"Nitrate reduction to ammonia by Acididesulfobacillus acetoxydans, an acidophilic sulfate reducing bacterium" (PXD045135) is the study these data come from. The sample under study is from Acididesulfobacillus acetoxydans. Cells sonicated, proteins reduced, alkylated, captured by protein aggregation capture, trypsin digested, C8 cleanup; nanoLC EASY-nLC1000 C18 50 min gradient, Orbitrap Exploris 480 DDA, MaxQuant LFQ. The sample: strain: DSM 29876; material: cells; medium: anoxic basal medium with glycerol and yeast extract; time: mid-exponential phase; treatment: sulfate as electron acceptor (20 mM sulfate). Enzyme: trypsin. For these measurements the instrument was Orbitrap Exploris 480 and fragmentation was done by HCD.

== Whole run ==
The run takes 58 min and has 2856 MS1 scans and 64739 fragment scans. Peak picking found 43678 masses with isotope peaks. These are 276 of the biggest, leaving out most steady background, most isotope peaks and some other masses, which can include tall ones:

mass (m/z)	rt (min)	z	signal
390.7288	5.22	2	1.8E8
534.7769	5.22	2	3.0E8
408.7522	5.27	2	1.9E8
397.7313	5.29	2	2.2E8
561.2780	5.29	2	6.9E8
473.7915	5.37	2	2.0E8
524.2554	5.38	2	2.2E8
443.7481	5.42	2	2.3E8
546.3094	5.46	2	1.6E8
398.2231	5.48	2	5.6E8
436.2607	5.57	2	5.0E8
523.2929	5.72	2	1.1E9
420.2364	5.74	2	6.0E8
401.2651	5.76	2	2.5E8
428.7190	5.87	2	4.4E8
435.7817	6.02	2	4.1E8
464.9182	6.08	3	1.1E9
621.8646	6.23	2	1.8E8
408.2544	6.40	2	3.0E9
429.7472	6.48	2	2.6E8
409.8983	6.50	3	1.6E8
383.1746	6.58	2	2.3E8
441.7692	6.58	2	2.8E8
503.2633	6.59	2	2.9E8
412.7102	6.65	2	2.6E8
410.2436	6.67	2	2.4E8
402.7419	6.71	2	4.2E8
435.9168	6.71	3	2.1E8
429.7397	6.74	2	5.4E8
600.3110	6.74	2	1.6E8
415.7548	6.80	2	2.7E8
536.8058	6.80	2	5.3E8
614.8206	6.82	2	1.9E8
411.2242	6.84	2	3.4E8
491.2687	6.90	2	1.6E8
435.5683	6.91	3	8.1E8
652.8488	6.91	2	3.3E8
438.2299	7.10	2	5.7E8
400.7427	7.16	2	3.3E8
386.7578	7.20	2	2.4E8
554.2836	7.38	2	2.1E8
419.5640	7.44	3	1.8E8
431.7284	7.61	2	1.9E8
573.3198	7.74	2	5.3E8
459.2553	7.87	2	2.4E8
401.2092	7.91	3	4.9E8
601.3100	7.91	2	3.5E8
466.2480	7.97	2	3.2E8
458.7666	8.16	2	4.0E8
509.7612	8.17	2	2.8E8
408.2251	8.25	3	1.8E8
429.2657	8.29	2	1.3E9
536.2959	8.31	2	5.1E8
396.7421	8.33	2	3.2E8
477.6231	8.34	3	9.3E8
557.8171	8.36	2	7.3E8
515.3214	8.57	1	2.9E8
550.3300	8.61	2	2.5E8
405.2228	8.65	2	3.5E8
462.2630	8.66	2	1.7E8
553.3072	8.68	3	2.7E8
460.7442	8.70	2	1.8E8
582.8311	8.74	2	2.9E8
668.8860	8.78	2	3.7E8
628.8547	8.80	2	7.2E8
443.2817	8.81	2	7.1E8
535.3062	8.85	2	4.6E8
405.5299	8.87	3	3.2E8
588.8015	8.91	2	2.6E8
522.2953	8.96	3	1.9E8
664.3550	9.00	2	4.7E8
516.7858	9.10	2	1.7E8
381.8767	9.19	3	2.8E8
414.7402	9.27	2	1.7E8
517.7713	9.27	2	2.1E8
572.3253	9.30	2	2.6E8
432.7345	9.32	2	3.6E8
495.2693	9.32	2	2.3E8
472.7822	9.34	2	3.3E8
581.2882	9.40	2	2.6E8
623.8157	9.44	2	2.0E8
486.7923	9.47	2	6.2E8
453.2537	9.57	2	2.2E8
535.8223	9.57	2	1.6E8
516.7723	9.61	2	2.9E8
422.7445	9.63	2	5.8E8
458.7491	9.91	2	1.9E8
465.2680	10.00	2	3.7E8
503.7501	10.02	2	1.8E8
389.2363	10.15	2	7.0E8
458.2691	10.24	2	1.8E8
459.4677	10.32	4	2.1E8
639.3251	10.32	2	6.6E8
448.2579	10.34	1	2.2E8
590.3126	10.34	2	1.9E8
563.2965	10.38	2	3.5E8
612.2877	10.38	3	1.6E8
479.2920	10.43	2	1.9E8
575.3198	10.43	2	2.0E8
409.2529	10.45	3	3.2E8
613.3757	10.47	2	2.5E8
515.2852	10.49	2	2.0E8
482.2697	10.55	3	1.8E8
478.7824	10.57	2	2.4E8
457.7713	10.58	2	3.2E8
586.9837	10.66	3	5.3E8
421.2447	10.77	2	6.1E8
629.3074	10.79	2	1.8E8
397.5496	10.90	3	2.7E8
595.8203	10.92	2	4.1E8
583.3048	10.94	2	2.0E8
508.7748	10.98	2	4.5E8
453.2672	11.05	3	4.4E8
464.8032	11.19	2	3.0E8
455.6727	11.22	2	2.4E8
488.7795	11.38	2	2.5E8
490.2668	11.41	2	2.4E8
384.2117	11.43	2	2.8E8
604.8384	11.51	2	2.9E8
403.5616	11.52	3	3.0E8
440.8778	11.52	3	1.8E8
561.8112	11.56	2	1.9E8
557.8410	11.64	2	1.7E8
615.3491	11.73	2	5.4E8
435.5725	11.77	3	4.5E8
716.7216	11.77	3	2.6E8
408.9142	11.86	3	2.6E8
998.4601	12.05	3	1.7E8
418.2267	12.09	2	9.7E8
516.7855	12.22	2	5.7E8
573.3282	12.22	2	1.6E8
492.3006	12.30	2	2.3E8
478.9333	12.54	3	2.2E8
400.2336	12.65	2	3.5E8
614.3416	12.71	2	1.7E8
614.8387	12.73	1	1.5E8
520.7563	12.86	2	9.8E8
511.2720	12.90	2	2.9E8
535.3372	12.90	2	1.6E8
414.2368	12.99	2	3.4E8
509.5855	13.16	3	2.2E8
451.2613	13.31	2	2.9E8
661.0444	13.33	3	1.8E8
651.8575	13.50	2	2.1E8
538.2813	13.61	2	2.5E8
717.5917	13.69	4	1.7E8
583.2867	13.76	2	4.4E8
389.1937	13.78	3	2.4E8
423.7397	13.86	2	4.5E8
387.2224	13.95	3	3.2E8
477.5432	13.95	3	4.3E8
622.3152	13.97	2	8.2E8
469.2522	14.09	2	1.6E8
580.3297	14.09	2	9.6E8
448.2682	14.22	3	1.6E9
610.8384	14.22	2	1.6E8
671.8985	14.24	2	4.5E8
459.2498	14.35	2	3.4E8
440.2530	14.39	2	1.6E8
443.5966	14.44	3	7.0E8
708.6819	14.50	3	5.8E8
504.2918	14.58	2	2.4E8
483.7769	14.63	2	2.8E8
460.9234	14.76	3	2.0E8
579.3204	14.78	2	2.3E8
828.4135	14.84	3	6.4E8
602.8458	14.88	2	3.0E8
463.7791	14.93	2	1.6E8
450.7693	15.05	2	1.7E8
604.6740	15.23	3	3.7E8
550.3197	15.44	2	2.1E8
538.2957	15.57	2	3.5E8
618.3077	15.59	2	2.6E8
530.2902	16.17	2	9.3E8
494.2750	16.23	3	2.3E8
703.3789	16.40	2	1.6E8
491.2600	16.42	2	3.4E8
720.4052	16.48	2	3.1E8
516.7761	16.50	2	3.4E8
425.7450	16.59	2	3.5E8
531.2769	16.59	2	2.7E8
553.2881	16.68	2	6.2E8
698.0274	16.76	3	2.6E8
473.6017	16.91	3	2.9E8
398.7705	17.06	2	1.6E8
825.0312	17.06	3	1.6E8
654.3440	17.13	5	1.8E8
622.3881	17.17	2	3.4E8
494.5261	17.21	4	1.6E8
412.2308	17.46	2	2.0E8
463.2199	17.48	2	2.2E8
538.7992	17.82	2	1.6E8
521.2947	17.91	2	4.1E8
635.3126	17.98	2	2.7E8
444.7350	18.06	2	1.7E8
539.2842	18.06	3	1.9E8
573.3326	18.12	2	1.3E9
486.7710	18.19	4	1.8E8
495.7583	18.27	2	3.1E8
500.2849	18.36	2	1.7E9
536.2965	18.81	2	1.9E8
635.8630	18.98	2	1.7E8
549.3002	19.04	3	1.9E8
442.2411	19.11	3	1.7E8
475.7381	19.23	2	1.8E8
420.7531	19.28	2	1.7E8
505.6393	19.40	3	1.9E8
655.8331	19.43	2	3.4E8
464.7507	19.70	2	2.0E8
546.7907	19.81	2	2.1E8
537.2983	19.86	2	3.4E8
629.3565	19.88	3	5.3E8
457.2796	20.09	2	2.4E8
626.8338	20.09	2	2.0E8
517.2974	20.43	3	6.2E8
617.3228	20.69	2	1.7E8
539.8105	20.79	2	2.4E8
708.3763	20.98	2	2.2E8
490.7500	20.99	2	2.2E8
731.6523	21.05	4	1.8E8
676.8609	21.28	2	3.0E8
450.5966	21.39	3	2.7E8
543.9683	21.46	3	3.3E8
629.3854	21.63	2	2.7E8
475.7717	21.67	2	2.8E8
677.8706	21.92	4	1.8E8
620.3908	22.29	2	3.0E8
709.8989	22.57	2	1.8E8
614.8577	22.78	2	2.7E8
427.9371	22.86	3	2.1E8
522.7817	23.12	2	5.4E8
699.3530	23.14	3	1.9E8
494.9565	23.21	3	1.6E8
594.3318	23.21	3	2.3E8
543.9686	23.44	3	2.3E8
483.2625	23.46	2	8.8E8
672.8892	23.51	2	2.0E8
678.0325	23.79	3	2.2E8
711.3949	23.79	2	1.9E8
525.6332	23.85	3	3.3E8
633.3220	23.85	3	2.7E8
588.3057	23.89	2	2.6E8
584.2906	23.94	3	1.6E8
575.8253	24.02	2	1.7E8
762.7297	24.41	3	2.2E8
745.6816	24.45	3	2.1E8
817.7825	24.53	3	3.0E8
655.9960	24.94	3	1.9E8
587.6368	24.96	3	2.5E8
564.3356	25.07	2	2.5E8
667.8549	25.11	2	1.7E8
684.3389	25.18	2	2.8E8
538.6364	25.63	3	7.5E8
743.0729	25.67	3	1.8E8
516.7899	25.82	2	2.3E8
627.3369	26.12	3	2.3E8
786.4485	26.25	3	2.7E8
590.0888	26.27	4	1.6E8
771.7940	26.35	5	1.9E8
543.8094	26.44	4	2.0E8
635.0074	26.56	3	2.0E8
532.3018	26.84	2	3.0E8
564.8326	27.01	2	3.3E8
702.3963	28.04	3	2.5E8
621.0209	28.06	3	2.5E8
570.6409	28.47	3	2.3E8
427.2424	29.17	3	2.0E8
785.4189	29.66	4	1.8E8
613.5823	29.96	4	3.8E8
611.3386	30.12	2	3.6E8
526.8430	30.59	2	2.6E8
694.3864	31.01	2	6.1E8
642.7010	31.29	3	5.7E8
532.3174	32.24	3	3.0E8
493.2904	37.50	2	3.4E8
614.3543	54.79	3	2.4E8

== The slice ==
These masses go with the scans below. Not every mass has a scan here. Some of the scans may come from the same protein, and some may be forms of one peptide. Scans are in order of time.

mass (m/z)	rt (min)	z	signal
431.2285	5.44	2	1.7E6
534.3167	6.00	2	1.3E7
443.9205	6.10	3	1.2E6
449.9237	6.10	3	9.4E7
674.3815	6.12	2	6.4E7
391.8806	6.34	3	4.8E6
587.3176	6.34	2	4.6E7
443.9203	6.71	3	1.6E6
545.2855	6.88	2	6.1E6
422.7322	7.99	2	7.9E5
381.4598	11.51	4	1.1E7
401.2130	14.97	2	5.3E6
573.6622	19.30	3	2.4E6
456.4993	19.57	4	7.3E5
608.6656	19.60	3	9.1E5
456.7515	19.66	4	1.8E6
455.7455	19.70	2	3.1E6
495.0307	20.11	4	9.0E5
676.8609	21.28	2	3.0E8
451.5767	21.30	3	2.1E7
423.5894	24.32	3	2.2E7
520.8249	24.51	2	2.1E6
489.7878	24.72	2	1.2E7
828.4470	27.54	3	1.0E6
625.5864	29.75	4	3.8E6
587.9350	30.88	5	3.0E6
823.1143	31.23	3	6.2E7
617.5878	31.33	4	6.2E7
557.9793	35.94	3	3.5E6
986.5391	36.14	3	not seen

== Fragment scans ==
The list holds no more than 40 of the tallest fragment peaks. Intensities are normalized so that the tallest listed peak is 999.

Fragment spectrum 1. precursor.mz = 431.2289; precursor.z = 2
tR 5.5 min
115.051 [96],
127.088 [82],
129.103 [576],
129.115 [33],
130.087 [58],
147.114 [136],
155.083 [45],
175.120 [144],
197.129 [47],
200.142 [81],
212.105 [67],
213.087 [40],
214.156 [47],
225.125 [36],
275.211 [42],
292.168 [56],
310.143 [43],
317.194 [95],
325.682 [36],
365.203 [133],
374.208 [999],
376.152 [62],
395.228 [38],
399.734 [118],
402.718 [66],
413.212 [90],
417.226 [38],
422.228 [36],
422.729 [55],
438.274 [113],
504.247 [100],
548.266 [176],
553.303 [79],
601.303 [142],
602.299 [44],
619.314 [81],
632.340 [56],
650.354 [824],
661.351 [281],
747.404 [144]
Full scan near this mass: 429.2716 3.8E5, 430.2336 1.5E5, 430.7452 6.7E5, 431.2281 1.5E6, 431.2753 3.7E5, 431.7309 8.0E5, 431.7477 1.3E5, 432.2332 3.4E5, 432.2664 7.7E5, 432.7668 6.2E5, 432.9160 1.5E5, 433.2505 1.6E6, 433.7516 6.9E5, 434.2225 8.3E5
Fragment assignments: 115.05 (b2+); 127.09 (internal GP-CO); 129.10 (y1-H2O+); 130.09 (y1-NH3+); 147.11 (y1+); 155.08 (internal GP); 212.11 (b3+); 213.09 (internal PD); 275.21 (y2+); 292.17 (internal YK); 310.14 (internal PPD); 325.68 (y5++); 365.20 (y6-H2O++); 374.21 (y6++); 376.15 (internal PDY); 402.72 (y7++); 422.23 (prec-H2O++); 438.27 (y3+); 504.25 (internal PDYK); 553.30 (y4+); 601.30 (internal PPDYK); 632.34 (y5-H2O+); 650.35 (y5+); 747.40 (y6+)
Interpretation: GGPPDYKK
Probability: 0.99
Source protein: Sulfite reductase (NADPH) (DEACI_0669, A0A8S0X3E4)

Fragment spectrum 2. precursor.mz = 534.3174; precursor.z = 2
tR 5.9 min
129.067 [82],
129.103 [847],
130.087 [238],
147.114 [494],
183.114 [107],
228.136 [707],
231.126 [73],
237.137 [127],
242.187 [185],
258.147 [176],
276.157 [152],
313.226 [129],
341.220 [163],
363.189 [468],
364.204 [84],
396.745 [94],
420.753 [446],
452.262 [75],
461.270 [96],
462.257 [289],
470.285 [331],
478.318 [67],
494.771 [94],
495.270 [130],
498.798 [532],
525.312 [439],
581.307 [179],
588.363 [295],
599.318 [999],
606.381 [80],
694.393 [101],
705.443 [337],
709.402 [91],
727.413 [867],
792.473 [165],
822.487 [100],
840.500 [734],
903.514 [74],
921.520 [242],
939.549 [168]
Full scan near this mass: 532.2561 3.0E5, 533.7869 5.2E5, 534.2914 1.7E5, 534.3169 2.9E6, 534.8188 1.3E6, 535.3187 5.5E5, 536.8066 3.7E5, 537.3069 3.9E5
Fragment assignments: 129.07 (b2+); 129.10 (y1-H2O+); 130.09 (y1-NH3+); 147.11 (y1+); 228.14 (b3+); 237.14 (internal HV); 242.19 (internal LK); 258.15 (y2-H2O+); 276.16 (y2+); 313.23 (a4+); 341.22 (b4+); 363.19 (y3+); 396.75 (b8++); 420.75 (y7++); 452.26 (b9-H2O++); 462.26 (y4+); 470.29 (y8++); 478.32 (internal VLKH); 498.80 (y9++); 525.31 (prec-H2O++); 581.31 (y5-H2O+); 588.36 (b6-H2O+); 599.32 (y5+); 606.38 (b6+); 705.44 (b7+); 709.40 (y6-H2O+); 727.41 (y6+); 792.47 (b8+); 822.49 (y7-H2O+); 840.50 (y7+); 903.51 (b9-H2O+); 921.52 (b9+)
Interpretation: AGVLKHVSEK
Probability: 0.99
Source protein: Sulfite reductase (NADPH) (DEACI_0669, A0A8S0X3E4)

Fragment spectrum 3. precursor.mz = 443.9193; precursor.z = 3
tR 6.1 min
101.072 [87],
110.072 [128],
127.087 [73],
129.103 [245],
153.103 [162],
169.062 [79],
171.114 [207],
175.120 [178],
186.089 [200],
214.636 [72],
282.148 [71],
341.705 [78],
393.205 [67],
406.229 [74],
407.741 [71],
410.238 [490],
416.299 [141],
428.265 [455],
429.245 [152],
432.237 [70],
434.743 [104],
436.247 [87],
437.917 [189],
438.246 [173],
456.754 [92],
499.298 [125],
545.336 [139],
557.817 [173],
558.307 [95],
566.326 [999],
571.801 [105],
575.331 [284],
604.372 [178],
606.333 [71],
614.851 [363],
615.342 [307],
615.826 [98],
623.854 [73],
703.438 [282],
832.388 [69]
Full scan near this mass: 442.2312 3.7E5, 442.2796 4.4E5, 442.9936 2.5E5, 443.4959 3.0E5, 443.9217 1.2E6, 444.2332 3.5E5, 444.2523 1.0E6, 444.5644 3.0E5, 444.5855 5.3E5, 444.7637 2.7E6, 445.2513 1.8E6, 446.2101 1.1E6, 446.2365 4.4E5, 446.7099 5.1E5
Fragment assignments: no assignments
Interpretation: unknown

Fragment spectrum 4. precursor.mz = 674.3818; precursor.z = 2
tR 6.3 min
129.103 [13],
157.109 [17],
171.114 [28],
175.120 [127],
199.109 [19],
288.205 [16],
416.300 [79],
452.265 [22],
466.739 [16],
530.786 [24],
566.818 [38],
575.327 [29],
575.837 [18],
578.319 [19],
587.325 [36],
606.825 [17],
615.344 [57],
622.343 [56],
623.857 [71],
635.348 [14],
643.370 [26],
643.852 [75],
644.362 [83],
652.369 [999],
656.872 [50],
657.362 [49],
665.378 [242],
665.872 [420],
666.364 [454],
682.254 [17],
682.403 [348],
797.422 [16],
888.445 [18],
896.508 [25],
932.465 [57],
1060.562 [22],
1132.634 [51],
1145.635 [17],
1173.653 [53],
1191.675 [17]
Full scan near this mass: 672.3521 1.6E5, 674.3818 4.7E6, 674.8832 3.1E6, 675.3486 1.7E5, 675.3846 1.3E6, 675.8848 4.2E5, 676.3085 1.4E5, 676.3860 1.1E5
Fragment assignments: 157.11 (y1-H2O+); 171.11 (a2+); 175.12 (y1+); 199.11 (b2+); 288.21 (y2+); 416.30 (y3+); 452.27 (b4+); 466.74 (b8++); 530.79 (b9++); 566.82 (y9-NH3++); 575.33 (y9++); 578.32 (b10-H2O++); 587.33 (b10++); 615.34 (y10-NH3++); 623.86 (y10++); 665.38 (prec-H2O++); 665.87 (prec-NH3++); 666.36 (b6+); 682.40 (y5+); 797.42 (y6+); 896.51 (y7+); 932.47 (b8+); 1060.56 (b9+); 1132.63 (y9-NH3+); 1173.65 (b10+)
Interpretation: TPPRVDHEKIR
Probability: 0.99
Source protein: Sulfite reductase (NADPH) (DEACI_0669, A0A8S0X3E4)

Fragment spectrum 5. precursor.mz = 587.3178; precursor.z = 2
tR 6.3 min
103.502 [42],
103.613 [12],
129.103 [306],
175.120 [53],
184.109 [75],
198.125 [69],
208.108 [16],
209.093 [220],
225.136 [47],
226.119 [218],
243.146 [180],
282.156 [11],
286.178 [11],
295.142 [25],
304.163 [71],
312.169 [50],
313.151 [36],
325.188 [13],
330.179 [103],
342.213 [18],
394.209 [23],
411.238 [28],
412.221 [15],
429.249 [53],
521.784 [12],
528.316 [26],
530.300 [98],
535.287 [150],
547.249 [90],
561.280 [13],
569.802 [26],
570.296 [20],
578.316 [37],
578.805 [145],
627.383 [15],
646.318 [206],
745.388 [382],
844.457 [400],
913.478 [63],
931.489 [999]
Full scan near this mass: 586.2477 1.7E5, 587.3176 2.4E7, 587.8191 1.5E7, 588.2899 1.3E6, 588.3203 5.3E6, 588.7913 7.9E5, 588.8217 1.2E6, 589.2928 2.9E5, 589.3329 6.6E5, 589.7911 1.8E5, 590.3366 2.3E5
Fragment assignments: 175.12 (y1+); 225.14 (b2-H2O+); 226.12 (b2-NH3+); 243.15 (b2+); 286.18 (internal SVV); 304.16 (y2+); 312.17 (b3-H2O+); 313.15 (b3-NH3+); 330.18 (b3+); 411.24 (b4-H2O+); 412.22 (b4-NH3+); 429.25 (b4+); 521.78 (y9-NH3++); 528.32 (b5+); 530.30 (y9++); 547.25 (y4+); 578.32 (prec-H2O++); 578.81 (prec-NH3++); 627.38 (b6+); 646.32 (y5+); 745.39 (y6+); 844.46 (y7+); 913.48 (y8-H2O+); 931.49 (y8+)
Interpretation: NKSVVVNEER
Probability: 0.99
Source protein: Sulfite reductase (NADPH) (DEACI_0669, A0A8S0X3E4)

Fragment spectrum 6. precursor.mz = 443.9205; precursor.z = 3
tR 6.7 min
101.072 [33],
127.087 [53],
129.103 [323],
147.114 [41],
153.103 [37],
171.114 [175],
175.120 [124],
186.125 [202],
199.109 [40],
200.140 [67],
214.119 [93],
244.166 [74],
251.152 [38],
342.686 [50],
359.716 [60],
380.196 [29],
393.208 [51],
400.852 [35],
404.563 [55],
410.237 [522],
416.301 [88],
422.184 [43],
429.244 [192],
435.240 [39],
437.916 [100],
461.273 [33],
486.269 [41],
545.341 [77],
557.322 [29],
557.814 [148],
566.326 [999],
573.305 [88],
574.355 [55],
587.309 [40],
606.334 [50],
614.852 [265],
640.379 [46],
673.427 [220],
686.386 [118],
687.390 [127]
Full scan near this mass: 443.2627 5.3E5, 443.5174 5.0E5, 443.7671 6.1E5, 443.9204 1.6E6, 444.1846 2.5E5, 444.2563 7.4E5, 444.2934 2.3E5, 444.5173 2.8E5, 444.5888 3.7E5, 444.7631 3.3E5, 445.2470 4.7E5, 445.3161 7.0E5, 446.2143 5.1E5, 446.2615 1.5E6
Relative to scan 4, this peptide measures about 18.01 Da lighter. Recurring here: scan 4's b2+, y1+ and y3+. Moved by the same mass, divided by the ion's charge: scan 4's y9++ to 566.33, y10++ to 614.85.
Fragment assignments: 171.11 (a2+); 175.12 (y1+); 199.11 (b2+); 200.14 (y3-NH3++); 393.21 (b7++); 410.24 (y10+++); 416.30 (y3+); 435.24 (b4-NH3+); 437.92 (prec-H2O+++); 545.34 (y4+); 557.32 (y9-H2O++); 557.81 (y9-NH3++); 566.33 (y9++); 587.31 (internal PRVD[-18.0106]H); 606.33 (y10-NH3++); 614.85 (y10++)
Interpretation: TPPRVD[-18.0106]HEKIR
Probability: 0.85
Source protein: Sulfite reductase (NADPH) (DEACI_0669, A0A8S0X3E4)

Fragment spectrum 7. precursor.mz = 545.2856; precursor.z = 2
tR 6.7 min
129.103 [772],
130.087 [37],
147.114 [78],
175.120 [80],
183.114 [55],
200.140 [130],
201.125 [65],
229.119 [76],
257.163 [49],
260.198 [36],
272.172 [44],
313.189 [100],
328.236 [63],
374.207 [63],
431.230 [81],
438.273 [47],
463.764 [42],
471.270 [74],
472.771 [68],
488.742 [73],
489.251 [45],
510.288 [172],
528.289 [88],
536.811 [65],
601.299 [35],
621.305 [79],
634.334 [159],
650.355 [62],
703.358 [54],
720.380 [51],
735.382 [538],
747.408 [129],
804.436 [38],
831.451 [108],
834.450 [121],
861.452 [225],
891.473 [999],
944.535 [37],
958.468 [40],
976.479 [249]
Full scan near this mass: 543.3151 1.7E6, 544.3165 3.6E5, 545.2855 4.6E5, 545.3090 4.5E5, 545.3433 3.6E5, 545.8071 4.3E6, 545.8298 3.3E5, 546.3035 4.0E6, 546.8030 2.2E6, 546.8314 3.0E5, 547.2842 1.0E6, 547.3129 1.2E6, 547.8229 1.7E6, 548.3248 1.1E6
Compared with scan 1, this peptide measures about 228.11 Da heavier. Recurring here: that scan's y1+, y3+, y5+, y6+ and y6++.
Fragment assignments: 129.10 (y1-H2O+); 130.09 (y1-NH3+); 147.11 (y1+); 201.13 (a2+); 229.12 (b2+); 374.21 (y6++); 431.23 (y8++); 438.27 (y3+); 488.74 (y9++); 601.30 (internal PPDYK); 650.36 (y5+); 747.41 (y6+); 804.44 (y7+); 861.45 (y8+); 958.47 (y9-H2O+); 976.48 (y9+)
Interpretation: IDGGPPDYKK
Probability: 0.99
Source protein: Sulfite reductase (NADPH) (DEACI_0669, A0A8S0X3E4)

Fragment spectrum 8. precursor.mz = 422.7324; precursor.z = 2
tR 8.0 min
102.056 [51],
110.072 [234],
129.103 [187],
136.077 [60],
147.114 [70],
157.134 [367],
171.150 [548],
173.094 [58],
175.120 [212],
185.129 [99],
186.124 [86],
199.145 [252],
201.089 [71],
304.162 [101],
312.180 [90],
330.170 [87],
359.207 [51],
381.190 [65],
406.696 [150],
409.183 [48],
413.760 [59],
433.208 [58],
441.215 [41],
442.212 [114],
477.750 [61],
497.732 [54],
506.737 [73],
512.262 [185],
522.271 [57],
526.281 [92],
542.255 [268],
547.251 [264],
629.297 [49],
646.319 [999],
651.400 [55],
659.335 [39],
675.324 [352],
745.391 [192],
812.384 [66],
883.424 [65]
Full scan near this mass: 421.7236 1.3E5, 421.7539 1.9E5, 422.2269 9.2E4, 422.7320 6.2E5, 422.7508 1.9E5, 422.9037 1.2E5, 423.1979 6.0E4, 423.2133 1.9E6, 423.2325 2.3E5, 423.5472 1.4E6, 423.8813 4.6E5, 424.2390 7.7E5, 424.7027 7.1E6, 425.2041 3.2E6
Relative to scan 5, this peptide measures about 329.17 Da lighter. Recurring here: scan 5's y1+, y2+, y4+, y5+ and y6+. Moved by the same mass: that scan's b5+ to 199.15 (b2+ here).
Fragment assignments: 102.06 (immonium E); 171.15 (a2+); 175.12 (y1+); 199.15 (b2+); 304.16 (y2+); 433.21 (y3+); 547.25 (y4+); 629.30 (y5-NH3+); 646.32 (y5+); 745.39 (y6+)
Interpretation: VVVNEER
Probability: 0.99
Source protein: Sulfite reductase (NADPH) (DEACI_0669, A0A8S0X3E4)

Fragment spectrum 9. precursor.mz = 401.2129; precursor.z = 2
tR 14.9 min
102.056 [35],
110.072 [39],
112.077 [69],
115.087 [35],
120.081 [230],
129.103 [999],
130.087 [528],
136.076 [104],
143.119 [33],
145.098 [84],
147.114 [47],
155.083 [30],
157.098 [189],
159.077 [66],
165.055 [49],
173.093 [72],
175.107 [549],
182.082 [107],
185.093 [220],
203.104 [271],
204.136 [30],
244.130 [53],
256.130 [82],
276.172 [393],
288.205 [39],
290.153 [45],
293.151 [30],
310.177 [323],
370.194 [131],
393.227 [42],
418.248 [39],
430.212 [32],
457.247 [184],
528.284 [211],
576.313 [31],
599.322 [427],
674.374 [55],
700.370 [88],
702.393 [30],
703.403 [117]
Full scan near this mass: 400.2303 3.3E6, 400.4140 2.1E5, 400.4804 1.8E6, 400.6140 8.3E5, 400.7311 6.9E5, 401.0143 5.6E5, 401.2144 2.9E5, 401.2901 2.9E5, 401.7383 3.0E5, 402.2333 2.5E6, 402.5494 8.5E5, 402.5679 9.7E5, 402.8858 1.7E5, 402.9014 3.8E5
Fragment assignments: 120.08 (immonium F); 136.08 (immonium Y); 145.10 (internal TA-CO); 155.08 (internal TA-H2O); 173.09 (internal TA); 175.11 (a2+); 182.08 (y1+); 185.09 (b2-H2O+); 203.10 (b2+); 244.13 (internal TAA); 256.13 (b3-H2O+); 276.17 (internal FK); 290.15 (internal AAF); 293.15 (y2-NH3+); 310.18 (y2+); 418.25 (internal AAFK); 457.25 (y3+); 528.28 (y4+); 599.32 (y5+); 700.37 (y6+)
Interpretation: TTAAFKY
Probability: 0.99
Source protein: Sulfite reductase (NADPH) (DEACI_0669, A0A8S0X3E4)

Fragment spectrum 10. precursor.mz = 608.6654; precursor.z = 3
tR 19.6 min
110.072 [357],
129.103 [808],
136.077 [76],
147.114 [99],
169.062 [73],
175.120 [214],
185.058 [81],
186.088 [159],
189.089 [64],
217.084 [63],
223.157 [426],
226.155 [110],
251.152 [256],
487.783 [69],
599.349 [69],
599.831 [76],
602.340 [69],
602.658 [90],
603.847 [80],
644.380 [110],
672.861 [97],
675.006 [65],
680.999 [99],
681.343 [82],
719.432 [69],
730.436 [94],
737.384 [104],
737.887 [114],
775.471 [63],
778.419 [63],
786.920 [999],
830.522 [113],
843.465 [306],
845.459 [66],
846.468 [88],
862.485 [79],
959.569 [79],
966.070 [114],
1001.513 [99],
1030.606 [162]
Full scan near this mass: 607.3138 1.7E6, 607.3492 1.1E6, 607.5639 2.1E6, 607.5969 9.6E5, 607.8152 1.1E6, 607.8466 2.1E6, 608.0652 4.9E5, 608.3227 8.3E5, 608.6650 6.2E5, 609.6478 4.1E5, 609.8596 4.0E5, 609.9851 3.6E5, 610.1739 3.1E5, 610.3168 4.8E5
Fragment assignments: 110.07 (immonium H); 175.12 (y1+); 186.09 (internal NA); 223.16 (a2+); 251.15 (b2+); 602.66 (prec-NH3+++); 672.86 (y11++); 737.38 (y12++); 737.89 (y12++ 13C); 786.92 (y13++); 843.47 (y14++)
Interpretation: HIVETWLNNARKGER picked at isotope +1
Probability: 0.90
Source protein: Sulfite reductase (NADPH) (DEACI_0669, A0A8S0X3E4)

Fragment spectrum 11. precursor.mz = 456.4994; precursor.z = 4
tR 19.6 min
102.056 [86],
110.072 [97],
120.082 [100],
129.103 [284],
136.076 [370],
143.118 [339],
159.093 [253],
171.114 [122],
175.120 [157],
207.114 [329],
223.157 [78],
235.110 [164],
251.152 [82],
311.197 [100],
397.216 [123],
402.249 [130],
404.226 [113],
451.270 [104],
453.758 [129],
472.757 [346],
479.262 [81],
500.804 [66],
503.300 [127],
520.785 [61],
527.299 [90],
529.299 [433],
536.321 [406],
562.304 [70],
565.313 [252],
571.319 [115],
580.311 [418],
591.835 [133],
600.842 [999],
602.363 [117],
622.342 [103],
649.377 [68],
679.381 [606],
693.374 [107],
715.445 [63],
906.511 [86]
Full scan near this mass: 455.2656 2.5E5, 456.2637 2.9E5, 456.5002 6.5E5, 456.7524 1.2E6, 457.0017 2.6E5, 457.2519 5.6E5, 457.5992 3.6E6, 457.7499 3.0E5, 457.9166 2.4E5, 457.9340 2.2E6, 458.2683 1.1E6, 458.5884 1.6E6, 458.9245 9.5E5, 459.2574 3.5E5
Fragment assignments: 102.06 (immonium E); 110.07 (immonium H); 159.09 (immonium W); 175.12 (y1+); 223.16 (a2+); 251.15 (b2+); 451.27 (a4+); 472.76 (y8++); 479.26 (b4+); 520.79 (y9-NH3++); 529.30 (y9++); 562.30 (b5-H2O+); 580.31 (b5+); 622.34 (y10++)
Interpretation: HIVETWLNNARKGER
Probability: 0.90
Source protein: Sulfite reductase (NADPH) (DEACI_0669, A0A8S0X3E4)

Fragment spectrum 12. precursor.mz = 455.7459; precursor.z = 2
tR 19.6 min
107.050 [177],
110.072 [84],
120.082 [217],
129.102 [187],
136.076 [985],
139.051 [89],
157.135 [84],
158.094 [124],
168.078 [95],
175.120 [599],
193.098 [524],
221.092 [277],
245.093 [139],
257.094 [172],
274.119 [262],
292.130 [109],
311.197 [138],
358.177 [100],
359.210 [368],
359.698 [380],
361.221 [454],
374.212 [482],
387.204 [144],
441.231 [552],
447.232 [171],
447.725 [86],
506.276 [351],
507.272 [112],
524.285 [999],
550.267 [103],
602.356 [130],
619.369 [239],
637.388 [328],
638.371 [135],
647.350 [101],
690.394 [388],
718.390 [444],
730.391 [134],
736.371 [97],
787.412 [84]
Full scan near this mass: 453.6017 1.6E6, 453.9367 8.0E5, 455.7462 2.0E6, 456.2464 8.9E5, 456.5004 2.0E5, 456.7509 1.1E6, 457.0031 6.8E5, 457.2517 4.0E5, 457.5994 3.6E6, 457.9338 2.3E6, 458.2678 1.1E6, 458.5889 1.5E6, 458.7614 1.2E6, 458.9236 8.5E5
Fragment assignments: no assignments
Interpretation: unidentified

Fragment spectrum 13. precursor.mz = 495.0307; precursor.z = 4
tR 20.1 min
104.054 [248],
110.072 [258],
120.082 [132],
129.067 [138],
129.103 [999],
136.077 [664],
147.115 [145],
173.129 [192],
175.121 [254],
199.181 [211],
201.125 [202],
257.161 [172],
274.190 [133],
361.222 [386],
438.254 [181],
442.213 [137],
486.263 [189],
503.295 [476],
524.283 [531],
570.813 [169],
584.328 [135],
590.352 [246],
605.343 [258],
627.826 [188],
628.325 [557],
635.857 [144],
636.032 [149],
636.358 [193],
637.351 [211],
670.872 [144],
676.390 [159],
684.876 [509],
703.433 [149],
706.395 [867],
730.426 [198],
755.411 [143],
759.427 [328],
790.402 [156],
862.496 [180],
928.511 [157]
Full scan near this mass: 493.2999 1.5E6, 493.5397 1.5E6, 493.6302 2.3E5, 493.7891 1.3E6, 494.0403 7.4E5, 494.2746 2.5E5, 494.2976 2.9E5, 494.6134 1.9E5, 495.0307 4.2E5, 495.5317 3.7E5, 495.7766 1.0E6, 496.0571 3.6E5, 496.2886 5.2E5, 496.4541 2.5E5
Fragment assignments: 110.07 (immonium H); 129.07 (b2+); 136.08 (immonium Y); 175.12 (y1+); 257.16 (y2-NH3+); 274.19 (y2+); 361.22 (y3+); 438.25 (y15++++); 524.28 (y4+); 627.83 (y11-H2O++); 628.33 (y11-NH3++); 636.03 (y17+++); 670.87 (b13++); 928.51 (y8+)
Interpretation: AGVLKHVSEKGYALYSVR
Probability: 0.90
Source protein: Sulfite reductase (NADPH) (DEACI_0669, A0A8S0X3E4)

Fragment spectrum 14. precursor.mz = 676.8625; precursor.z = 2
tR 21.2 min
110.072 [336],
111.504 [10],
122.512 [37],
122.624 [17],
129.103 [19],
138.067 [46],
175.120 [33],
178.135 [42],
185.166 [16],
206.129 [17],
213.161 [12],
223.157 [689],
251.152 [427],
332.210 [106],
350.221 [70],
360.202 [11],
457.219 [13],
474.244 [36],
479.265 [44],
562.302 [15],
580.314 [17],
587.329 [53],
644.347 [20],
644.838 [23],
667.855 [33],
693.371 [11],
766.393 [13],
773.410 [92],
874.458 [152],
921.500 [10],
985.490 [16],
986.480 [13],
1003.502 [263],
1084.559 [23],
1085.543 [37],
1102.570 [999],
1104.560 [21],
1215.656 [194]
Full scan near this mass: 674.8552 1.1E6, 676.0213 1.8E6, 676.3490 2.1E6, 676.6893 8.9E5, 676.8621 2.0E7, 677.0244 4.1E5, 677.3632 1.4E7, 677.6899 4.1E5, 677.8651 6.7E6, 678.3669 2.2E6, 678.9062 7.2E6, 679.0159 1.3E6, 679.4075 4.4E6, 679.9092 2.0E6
Relative to scan 11, this peptide measures about 470.26 Da lighter. Recurring here: scan 11's b2+, b4+, b5+ and y1+.
Fragment assignments: 110.07 (immonium H); 175.12 (y1+); 185.17 (internal IV-CO); 213.16 (internal IV); 223.16 (a2+); 251.15 (b2+); 332.21 (b3-H2O+); 350.22 (b3+); 360.20 (y3+); 457.22 (y4-NH3+); 474.24 (y4+); 479.27 (b4+); 562.30 (b5-H2O+); 580.31 (b5+); 587.33 (y5+); 667.86 (prec-H2O++); 766.39 (b6+); 773.41 (y6+); 874.46 (y7+); 985.49 (y8-H2O+); 986.48 (y8-NH3+); 1003.50 (y8+); 1084.56 (y9-H2O+); 1085.54 (y9-NH3+); 1102.57 (y9+); 1215.66 (y10+)
Interpretation: HIVETWLNNAR
Probability: 0.99
Source protein: Sulfite reductase (NADPH) (DEACI_0669, A0A8S0X3E4)

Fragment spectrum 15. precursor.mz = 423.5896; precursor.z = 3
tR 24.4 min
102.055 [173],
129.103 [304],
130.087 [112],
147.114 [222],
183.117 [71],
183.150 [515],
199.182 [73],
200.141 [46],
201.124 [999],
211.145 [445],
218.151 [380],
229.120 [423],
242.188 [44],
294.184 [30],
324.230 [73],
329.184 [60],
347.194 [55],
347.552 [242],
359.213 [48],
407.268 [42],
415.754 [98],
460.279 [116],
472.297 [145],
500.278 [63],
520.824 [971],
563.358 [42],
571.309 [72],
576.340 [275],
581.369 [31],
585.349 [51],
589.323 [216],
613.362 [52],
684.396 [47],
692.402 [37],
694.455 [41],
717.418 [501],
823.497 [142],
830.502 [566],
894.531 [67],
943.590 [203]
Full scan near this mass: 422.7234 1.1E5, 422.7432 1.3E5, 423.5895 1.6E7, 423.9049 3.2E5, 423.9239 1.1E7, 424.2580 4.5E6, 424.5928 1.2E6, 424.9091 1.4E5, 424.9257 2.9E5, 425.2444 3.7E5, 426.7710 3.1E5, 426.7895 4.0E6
Fragment assignments: 102.06 (immonium E); 129.10 (y1-H2O+); 130.09 (y1-NH3+); 147.11 (y1+); 183.15 (internal PL-CO); 200.14 (y2-H2O+); 201.12 (a2+); 211.15 (internal PL); 218.15 (y2+); 229.12 (b2+); 242.19 (internal IK); 324.23 (internal PLI); 329.18 (y3-H2O+); 347.19 (y3+); 347.55 (y9+++); 359.21 (y6++); 415.75 (y7++); 460.28 (y4+); 472.30 (y8++); 500.28 (internal KELE); 520.82 (y9++); 571.31 (y5-H2O+); 576.34 (y10-H2O++); 581.37 (internal PLIKE); 585.35 (y10++); 589.32 (y5+); 694.46 (internal PLIKEL); 717.42 (y6+); 830.50 (y7+); 943.59 (y8+)
Interpretation: VEPLIKELEAK
Probability: 0.99
Source protein: Sulfite reductase (NADPH) (DEACI_0669, A0A8S0X3E4)

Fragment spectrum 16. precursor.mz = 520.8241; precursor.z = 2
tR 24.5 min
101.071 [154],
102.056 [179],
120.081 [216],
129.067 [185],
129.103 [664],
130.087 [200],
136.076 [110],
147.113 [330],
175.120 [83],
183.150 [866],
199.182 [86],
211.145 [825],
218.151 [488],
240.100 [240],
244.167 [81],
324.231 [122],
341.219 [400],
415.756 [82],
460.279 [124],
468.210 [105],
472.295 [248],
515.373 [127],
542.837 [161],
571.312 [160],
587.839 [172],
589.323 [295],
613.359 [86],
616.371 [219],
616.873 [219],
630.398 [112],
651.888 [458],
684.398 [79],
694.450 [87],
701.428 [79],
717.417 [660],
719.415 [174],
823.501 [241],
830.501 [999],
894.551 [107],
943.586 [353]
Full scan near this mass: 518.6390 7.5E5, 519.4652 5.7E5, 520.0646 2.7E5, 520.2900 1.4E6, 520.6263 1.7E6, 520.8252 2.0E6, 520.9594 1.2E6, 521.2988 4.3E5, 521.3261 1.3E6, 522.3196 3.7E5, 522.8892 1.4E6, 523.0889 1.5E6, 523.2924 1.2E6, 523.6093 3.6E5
Relative to scan 15, the neutral mass is about 228.11 Da lighter. The peaks in common include that scan's y2+, y4+, y5+, y6+, y7+, y7++, y8+ and y8++.
Fragment assignments: 102.06 (immonium E); 129.10 (y1-H2O+); 130.09 (y1-NH3+); 147.11 (y1+); 183.15 (a2+); 211.15 (b2+); 218.15 (y2+); 324.23 (b3+); 415.76 (y7++); 460.28 (y4+); 472.30 (y8++); 571.31 (y5-H2O+); 589.32 (y5+); 694.45 (b6+); 717.42 (y6+); 823.50 (b7+); 830.50 (y7+); 943.59 (y8+)
Interpretation: PLIKELEAK
Probability: 0.99
Source protein: Sulfite reductase (NADPH) (DEACI_0669, A0A8S0X3E4)

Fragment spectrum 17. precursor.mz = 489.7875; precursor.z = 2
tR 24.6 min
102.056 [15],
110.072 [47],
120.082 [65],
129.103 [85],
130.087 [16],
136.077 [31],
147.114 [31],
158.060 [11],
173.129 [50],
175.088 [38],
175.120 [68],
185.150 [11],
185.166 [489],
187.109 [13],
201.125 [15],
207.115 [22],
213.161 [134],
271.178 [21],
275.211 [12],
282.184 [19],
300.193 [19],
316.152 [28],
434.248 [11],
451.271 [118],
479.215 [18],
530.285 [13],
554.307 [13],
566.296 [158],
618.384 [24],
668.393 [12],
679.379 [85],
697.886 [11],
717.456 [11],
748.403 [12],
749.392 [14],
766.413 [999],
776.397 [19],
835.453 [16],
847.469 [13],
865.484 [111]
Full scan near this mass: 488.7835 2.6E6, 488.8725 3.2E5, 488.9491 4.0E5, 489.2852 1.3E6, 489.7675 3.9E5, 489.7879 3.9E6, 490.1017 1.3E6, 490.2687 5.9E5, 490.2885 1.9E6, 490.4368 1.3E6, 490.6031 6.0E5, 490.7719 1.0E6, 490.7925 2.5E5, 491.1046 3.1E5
Fragment assignments: 136.08 (immonium Y); 173.13 (internal SI-CO); 175.12 (y1+); 185.17 (a2+); 187.11 (internal VS); 201.13 (internal SI); 213.16 (b2+); 271.18 (y2-NH3+); 282.18 (b3-H2O+); 300.19 (b3+); 316.15 (internal SID); 451.27 (y3+); 479.22 (internal SIDY); 566.30 (y4+); 679.38 (y5+); 748.40 (y6-H2O+); 749.39 (y6-NH3+); 766.41 (y6+); 847.47 (y7-H2O+); 865.48 (y7+)
Interpretation: LVSIDYIR
Probability: 0.99
Source protein: Sulfite reductase (NADPH) (DEACI_0669, A0A8S0X3E4)

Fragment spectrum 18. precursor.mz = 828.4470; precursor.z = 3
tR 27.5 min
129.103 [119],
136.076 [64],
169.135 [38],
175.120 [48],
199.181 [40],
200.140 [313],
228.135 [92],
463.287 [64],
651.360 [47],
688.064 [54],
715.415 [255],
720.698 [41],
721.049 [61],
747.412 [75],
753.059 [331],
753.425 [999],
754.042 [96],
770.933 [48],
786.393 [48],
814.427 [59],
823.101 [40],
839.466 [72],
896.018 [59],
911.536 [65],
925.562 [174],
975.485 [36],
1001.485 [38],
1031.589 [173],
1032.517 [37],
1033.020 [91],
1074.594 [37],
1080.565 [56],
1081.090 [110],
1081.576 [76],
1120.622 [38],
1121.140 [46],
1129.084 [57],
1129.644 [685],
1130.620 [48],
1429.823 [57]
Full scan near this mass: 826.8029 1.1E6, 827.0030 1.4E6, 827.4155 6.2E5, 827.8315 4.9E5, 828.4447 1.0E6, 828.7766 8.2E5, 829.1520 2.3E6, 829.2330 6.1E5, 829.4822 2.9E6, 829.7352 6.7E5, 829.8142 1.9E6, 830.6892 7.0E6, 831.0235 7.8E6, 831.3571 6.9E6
Fragment assignments: 136.08 (immonium Y); 175.12 (y1+); 199.18 (a2+); 651.36 (y5+); 753.06 (y18+++); 814.43 (y6+); 975.49 (y15++); 1080.57 (y17++); 1129.08 (y18++)
Interpretation: LLPPIITENYGQW[+15.9949]KYHEIPR
Probability: 0.35
Source protein: Sulfite reductase (NADPH) (DEACI_0669, A0A8S0X3E4), if the peptide is right

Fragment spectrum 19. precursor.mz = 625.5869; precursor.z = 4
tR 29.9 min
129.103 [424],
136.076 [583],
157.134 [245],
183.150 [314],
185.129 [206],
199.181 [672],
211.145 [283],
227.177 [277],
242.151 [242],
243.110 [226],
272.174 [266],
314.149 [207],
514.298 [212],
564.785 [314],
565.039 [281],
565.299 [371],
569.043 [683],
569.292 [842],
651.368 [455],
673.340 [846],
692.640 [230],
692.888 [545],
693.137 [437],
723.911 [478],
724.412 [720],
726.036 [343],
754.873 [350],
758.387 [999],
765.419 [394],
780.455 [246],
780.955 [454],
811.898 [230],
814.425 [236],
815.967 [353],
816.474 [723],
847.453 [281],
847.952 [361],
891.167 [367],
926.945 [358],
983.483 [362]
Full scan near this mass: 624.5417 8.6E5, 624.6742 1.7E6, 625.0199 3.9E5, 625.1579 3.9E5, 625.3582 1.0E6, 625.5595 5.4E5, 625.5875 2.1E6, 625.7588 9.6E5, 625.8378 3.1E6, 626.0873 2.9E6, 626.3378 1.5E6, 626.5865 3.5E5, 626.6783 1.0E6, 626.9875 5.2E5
Fragment assignments: 136.08 (immonium Y); 199.18 (a2+); 227.18 (b2+); 272.17 (y2+); 514.30 (y4+); 569.04 (y18++++); 569.29 (y18++++ 13C); 651.37 (y5+); 673.34 (y10++); 726.04 (y17+++); 754.87 (y11++); 758.39 (y18+++); 811.90 (y12++); 814.43 (y6+); 926.95 (y14++); 983.48 (y15++)
Interpretation: LLPPIITENYGQW[+31.9898]KYHEIPR
Probability: 0.85
Source protein: Sulfite reductase (NADPH) (DEACI_0669, A0A8S0X3E4)

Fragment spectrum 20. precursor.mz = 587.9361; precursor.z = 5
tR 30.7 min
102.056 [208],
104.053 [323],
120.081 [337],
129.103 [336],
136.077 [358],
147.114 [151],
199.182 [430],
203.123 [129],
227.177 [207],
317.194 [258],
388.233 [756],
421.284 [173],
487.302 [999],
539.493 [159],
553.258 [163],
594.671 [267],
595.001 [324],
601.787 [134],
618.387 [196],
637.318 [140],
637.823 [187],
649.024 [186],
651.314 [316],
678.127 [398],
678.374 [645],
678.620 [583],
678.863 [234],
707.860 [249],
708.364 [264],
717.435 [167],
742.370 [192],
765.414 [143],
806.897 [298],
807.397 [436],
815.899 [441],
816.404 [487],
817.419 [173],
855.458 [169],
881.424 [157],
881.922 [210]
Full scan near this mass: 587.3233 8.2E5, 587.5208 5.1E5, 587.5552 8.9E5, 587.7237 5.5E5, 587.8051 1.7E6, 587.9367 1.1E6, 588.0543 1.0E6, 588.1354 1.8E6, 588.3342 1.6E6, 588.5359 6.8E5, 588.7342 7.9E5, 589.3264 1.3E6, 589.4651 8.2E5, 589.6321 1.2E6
Fragment assignments: 102.06 (immonium E); 129.10 (y1-H2O+); 136.08 (immonium Y); 147.11 (y1+); 199.18 (a2+); 227.18 (b2+); 421.28 (b4+); 594.67 (y15+++); 595.00 (y15+++ 13C); 649.02 (y16+++)
Interpretation: LLPPIITENYGQWKYHEIPRAGVLK
Probability: 0.60
Source protein: Sulfite reductase (NADPH) (DEACI_0669, A0A8S0X3E4), if the peptide is right

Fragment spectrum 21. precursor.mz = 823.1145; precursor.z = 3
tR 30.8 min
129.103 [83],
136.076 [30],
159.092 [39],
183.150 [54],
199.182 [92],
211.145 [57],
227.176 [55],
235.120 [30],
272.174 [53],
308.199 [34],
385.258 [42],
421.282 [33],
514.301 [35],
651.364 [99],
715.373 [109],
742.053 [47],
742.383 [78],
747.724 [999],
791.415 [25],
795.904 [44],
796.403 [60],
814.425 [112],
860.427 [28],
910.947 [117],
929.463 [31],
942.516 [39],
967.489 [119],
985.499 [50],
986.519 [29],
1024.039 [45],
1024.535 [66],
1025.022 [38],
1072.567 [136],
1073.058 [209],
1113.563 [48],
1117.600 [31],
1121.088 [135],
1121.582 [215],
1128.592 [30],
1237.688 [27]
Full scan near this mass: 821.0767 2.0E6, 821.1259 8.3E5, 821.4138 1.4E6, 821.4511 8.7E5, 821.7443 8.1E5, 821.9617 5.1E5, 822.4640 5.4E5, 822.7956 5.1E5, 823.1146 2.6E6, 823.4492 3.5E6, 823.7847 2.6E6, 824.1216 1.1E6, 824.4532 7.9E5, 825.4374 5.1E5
Compared with scan 19, the neutral mass is about 32.00 Da lighter. Shared peaks include that scan's b2+, y2+, y4+, y5+ and y6+. Moved by the same mass, divided by the ion's charge: that scan's y12++ to 795.90, y14++ to 910.95, y15++ to 967.49, y17+++ to 715.37, y18+++ to 747.72.
Fragment assignments: 136.08 (immonium Y); 159.09 (immonium W); 199.18 (a2+); 227.18 (b2+); 272.17 (y2+); 308.20 (internal LPP); 385.26 (y3+); 421.28 (b4+); 514.30 (y4+); 651.36 (y5+); 715.37 (y17+++); 747.72 (y18+++); 795.90 (y12++); 796.40 (y6-H2O+); 814.43 (y6+); 860.43 (y13++); 910.95 (y14++); 942.52 (y7+); 967.49 (y15++); 1024.04 (y16++); 1024.54 (y16++ 13C); 1072.57 (y17++); 1121.09 (y18++); 1121.58 (y18++ 13C); 1128.59 (y8+)
Interpretation: LLPPIITENYGQWKYHEIPR
Probability: 0.99
Source protein: Sulfite reductase (NADPH) (DEACI_0669, A0A8S0X3E4)

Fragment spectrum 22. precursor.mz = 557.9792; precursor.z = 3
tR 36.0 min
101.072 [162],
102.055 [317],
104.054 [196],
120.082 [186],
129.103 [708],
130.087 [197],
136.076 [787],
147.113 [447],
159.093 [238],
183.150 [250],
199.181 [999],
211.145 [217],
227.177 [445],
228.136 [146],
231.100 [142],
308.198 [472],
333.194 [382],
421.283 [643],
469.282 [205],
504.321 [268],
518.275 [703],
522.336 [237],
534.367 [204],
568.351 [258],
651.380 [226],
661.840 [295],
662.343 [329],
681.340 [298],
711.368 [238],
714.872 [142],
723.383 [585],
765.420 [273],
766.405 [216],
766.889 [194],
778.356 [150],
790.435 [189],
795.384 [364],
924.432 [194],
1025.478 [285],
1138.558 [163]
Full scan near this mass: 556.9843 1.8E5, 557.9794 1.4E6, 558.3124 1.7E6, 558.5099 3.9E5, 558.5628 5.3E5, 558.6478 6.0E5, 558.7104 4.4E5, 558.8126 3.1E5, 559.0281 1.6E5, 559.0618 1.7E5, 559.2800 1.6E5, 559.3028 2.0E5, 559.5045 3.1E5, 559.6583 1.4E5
Against scan 21, the neutral mass is about 795.41 Da lighter. Recurring here: scan 21's b2+ and b4+. Shifted by that mass, divided by the ion's charge: that scan's y7+ to 147.11 (y1+ here), y8+ to 333.19 (y2+ here), y18++ to 723.38 (y12++ here).
Fragment assignments: 101.07 (immonium Q); 102.06 (immonium E); 129.10 (y1-H2O+); 130.09 (y1-NH3+); 136.08 (immonium Y); 147.11 (y1+); 159.09 (immonium W); 183.15 (internal LP-CO); 199.18 (a2+); 211.15 (internal LP); 227.18 (b2+); 231.10 (internal TE); 308.20 (internal LPP); 333.19 (y2+); 421.28 (b4+); 518.28 (y4+); 534.37 (b5+); 651.38 (internal PPIITE); 681.34 (y5+); 714.87 (y12-NH3++); 723.38 (y12++); 778.36 (y6-NH3+); 795.38 (y6+); 924.43 (y7+); 1025.48 (y8+); 1138.56 (y9+)
Interpretation: LLPPIITENYGQWK
Probability: 0.99
Source protein: Sulfite reductase (NADPH) (DEACI_0669, A0A8S0X3E4)

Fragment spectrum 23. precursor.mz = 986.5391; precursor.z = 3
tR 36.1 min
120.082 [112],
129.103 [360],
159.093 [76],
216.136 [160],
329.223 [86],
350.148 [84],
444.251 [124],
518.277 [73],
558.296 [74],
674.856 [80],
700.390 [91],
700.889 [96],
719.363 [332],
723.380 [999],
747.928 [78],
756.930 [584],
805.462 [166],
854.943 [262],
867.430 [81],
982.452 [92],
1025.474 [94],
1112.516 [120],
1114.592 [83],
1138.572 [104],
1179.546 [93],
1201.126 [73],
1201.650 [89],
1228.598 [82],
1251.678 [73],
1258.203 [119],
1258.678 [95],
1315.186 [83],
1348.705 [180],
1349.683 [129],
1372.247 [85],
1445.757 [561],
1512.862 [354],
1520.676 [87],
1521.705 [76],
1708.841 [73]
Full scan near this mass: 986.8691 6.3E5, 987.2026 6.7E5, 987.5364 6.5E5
Compared with scan 22, the neutral mass is about 1285.68 Da heavier. Shared peaks include scan 22's y4+, y8+, y9+ and y12++. Shifted by that mass: that scan's b2+ to 1512.86 (b14+ here).
Fragment assignments: 129.10 (y1-H2O+); 159.09 (immonium W); 216.14 (b2+); 329.22 (b3+); 444.25 (b4+); 518.28 (y4+); 558.30 (b6+); 674.86 (y11++); 700.39 (b13++); 700.89 (b13++ 13C); 723.38 (y12++); 747.93 (b14-H2O++); 756.93 (b14++); 805.46 (b15++); 867.43 (b9+); 1025.47 (y8+); 1138.57 (y9+); 1315.19 (y23++); 1348.71 (y11+); 1445.76 (y12+); 1512.86 (b14+)
Interpretation: SKIDGGPPDYKKLLPPIITENYGQWK
Probability: 0.90
Source protein: Sulfite reductase (NADPH) (DEACI_0669, A0A8S0X3E4)

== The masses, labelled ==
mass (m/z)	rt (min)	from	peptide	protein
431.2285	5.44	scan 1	GGPPDYKK	Sulfite reductase (NADPH) (A0A8S0X3E4)
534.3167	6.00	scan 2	AGVLKHVSEK	Sulfite reductase (NADPH) (A0A8S0X3E4)
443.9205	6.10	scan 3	unassigned	-
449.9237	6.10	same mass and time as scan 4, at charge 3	TPPRVDHEKIR	Sulfite reductase (NADPH) (A0A8S0X3E4)
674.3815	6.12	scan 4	TPPRVDHEKIR	Sulfite reductase (NADPH) (A0A8S0X3E4)
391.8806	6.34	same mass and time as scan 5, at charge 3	NKSVVVNEER	Sulfite reductase (NADPH) (A0A8S0X3E4)
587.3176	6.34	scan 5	NKSVVVNEER	Sulfite reductase (NADPH) (A0A8S0X3E4)
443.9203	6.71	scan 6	TPPRVD[-18.0106]HEKIR	Sulfite reductase (NADPH) (A0A8S0X3E4)
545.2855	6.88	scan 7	IDGGPPDYKK	Sulfite reductase (NADPH) (A0A8S0X3E4)
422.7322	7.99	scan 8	VVVNEER	Sulfite reductase (NADPH) (A0A8S0X3E4)
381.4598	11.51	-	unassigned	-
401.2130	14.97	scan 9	TTAAFKY	Sulfite reductase (NADPH) (A0A8S0X3E4)
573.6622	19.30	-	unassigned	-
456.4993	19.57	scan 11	HIVETWLNNARKGER	Sulfite reductase (NADPH) (A0A8S0X3E4)
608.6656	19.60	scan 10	HIVETWLNNARKGER picked at isotope +1	Sulfite reductase (NADPH) (A0A8S0X3E4)
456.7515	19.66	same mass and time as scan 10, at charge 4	HIVETWLNNARKGER picked at isotope +1	Sulfite reductase (NADPH) (A0A8S0X3E4)
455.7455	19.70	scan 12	unassigned	-
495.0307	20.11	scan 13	AGVLKHVSEKGYALYSVR	Sulfite reductase (NADPH) (A0A8S0X3E4)
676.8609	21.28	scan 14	HIVETWLNNAR	Sulfite reductase (NADPH) (A0A8S0X3E4)
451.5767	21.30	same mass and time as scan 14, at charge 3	HIVETWLNNAR	Sulfite reductase (NADPH) (A0A8S0X3E4)
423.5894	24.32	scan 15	VEPLIKELEAK	Sulfite reductase (NADPH) (A0A8S0X3E4)
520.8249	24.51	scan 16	PLIKELEAK	Sulfite reductase (NADPH) (A0A8S0X3E4)
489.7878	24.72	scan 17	LVSIDYIR	Sulfite reductase (NADPH) (A0A8S0X3E4)
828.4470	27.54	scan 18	LLPPIITENYGQW[+15.9949]KYHEIPR (only a guess)	Sulfite reductase (NADPH) (A0A8S0X3E4), if the peptide is right
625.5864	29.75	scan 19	LLPPIITENYGQW[+31.9898]KYHEIPR	Sulfite reductase (NADPH) (A0A8S0X3E4)
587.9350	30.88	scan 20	LLPPIITENYGQWKYHEIPRAGVLK (uncertain)	Sulfite reductase (NADPH) (A0A8S0X3E4), if the peptide is right
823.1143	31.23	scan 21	LLPPIITENYGQWKYHEIPR	Sulfite reductase (NADPH) (A0A8S0X3E4)
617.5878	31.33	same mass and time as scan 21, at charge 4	LLPPIITENYGQWKYHEIPR	Sulfite reductase (NADPH) (A0A8S0X3E4)
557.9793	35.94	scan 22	LLPPIITENYGQWK	Sulfite reductase (NADPH) (A0A8S0X3E4)
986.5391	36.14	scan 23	SKIDGGPPDYKKLLPPIITENYGQWK	Sulfite reductase (NADPH) (A0A8S0X3E4)

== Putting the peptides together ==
- Scans 1, 2, 4, 5, 6, 7, 8, 9, 10, 11, 13, 14, 15, 16, 17, 19, 21, 22 and 23: 16 peptides of Sulfite reductase (NADPH) (DEACI_0669, A0A8S0X3E4). These scans cover residues 2-51, 57-64, 96-106, 187-197, 220-229, 294-308 and 346-352 of its 352 residues. Scans 18 and 20 may belong here too.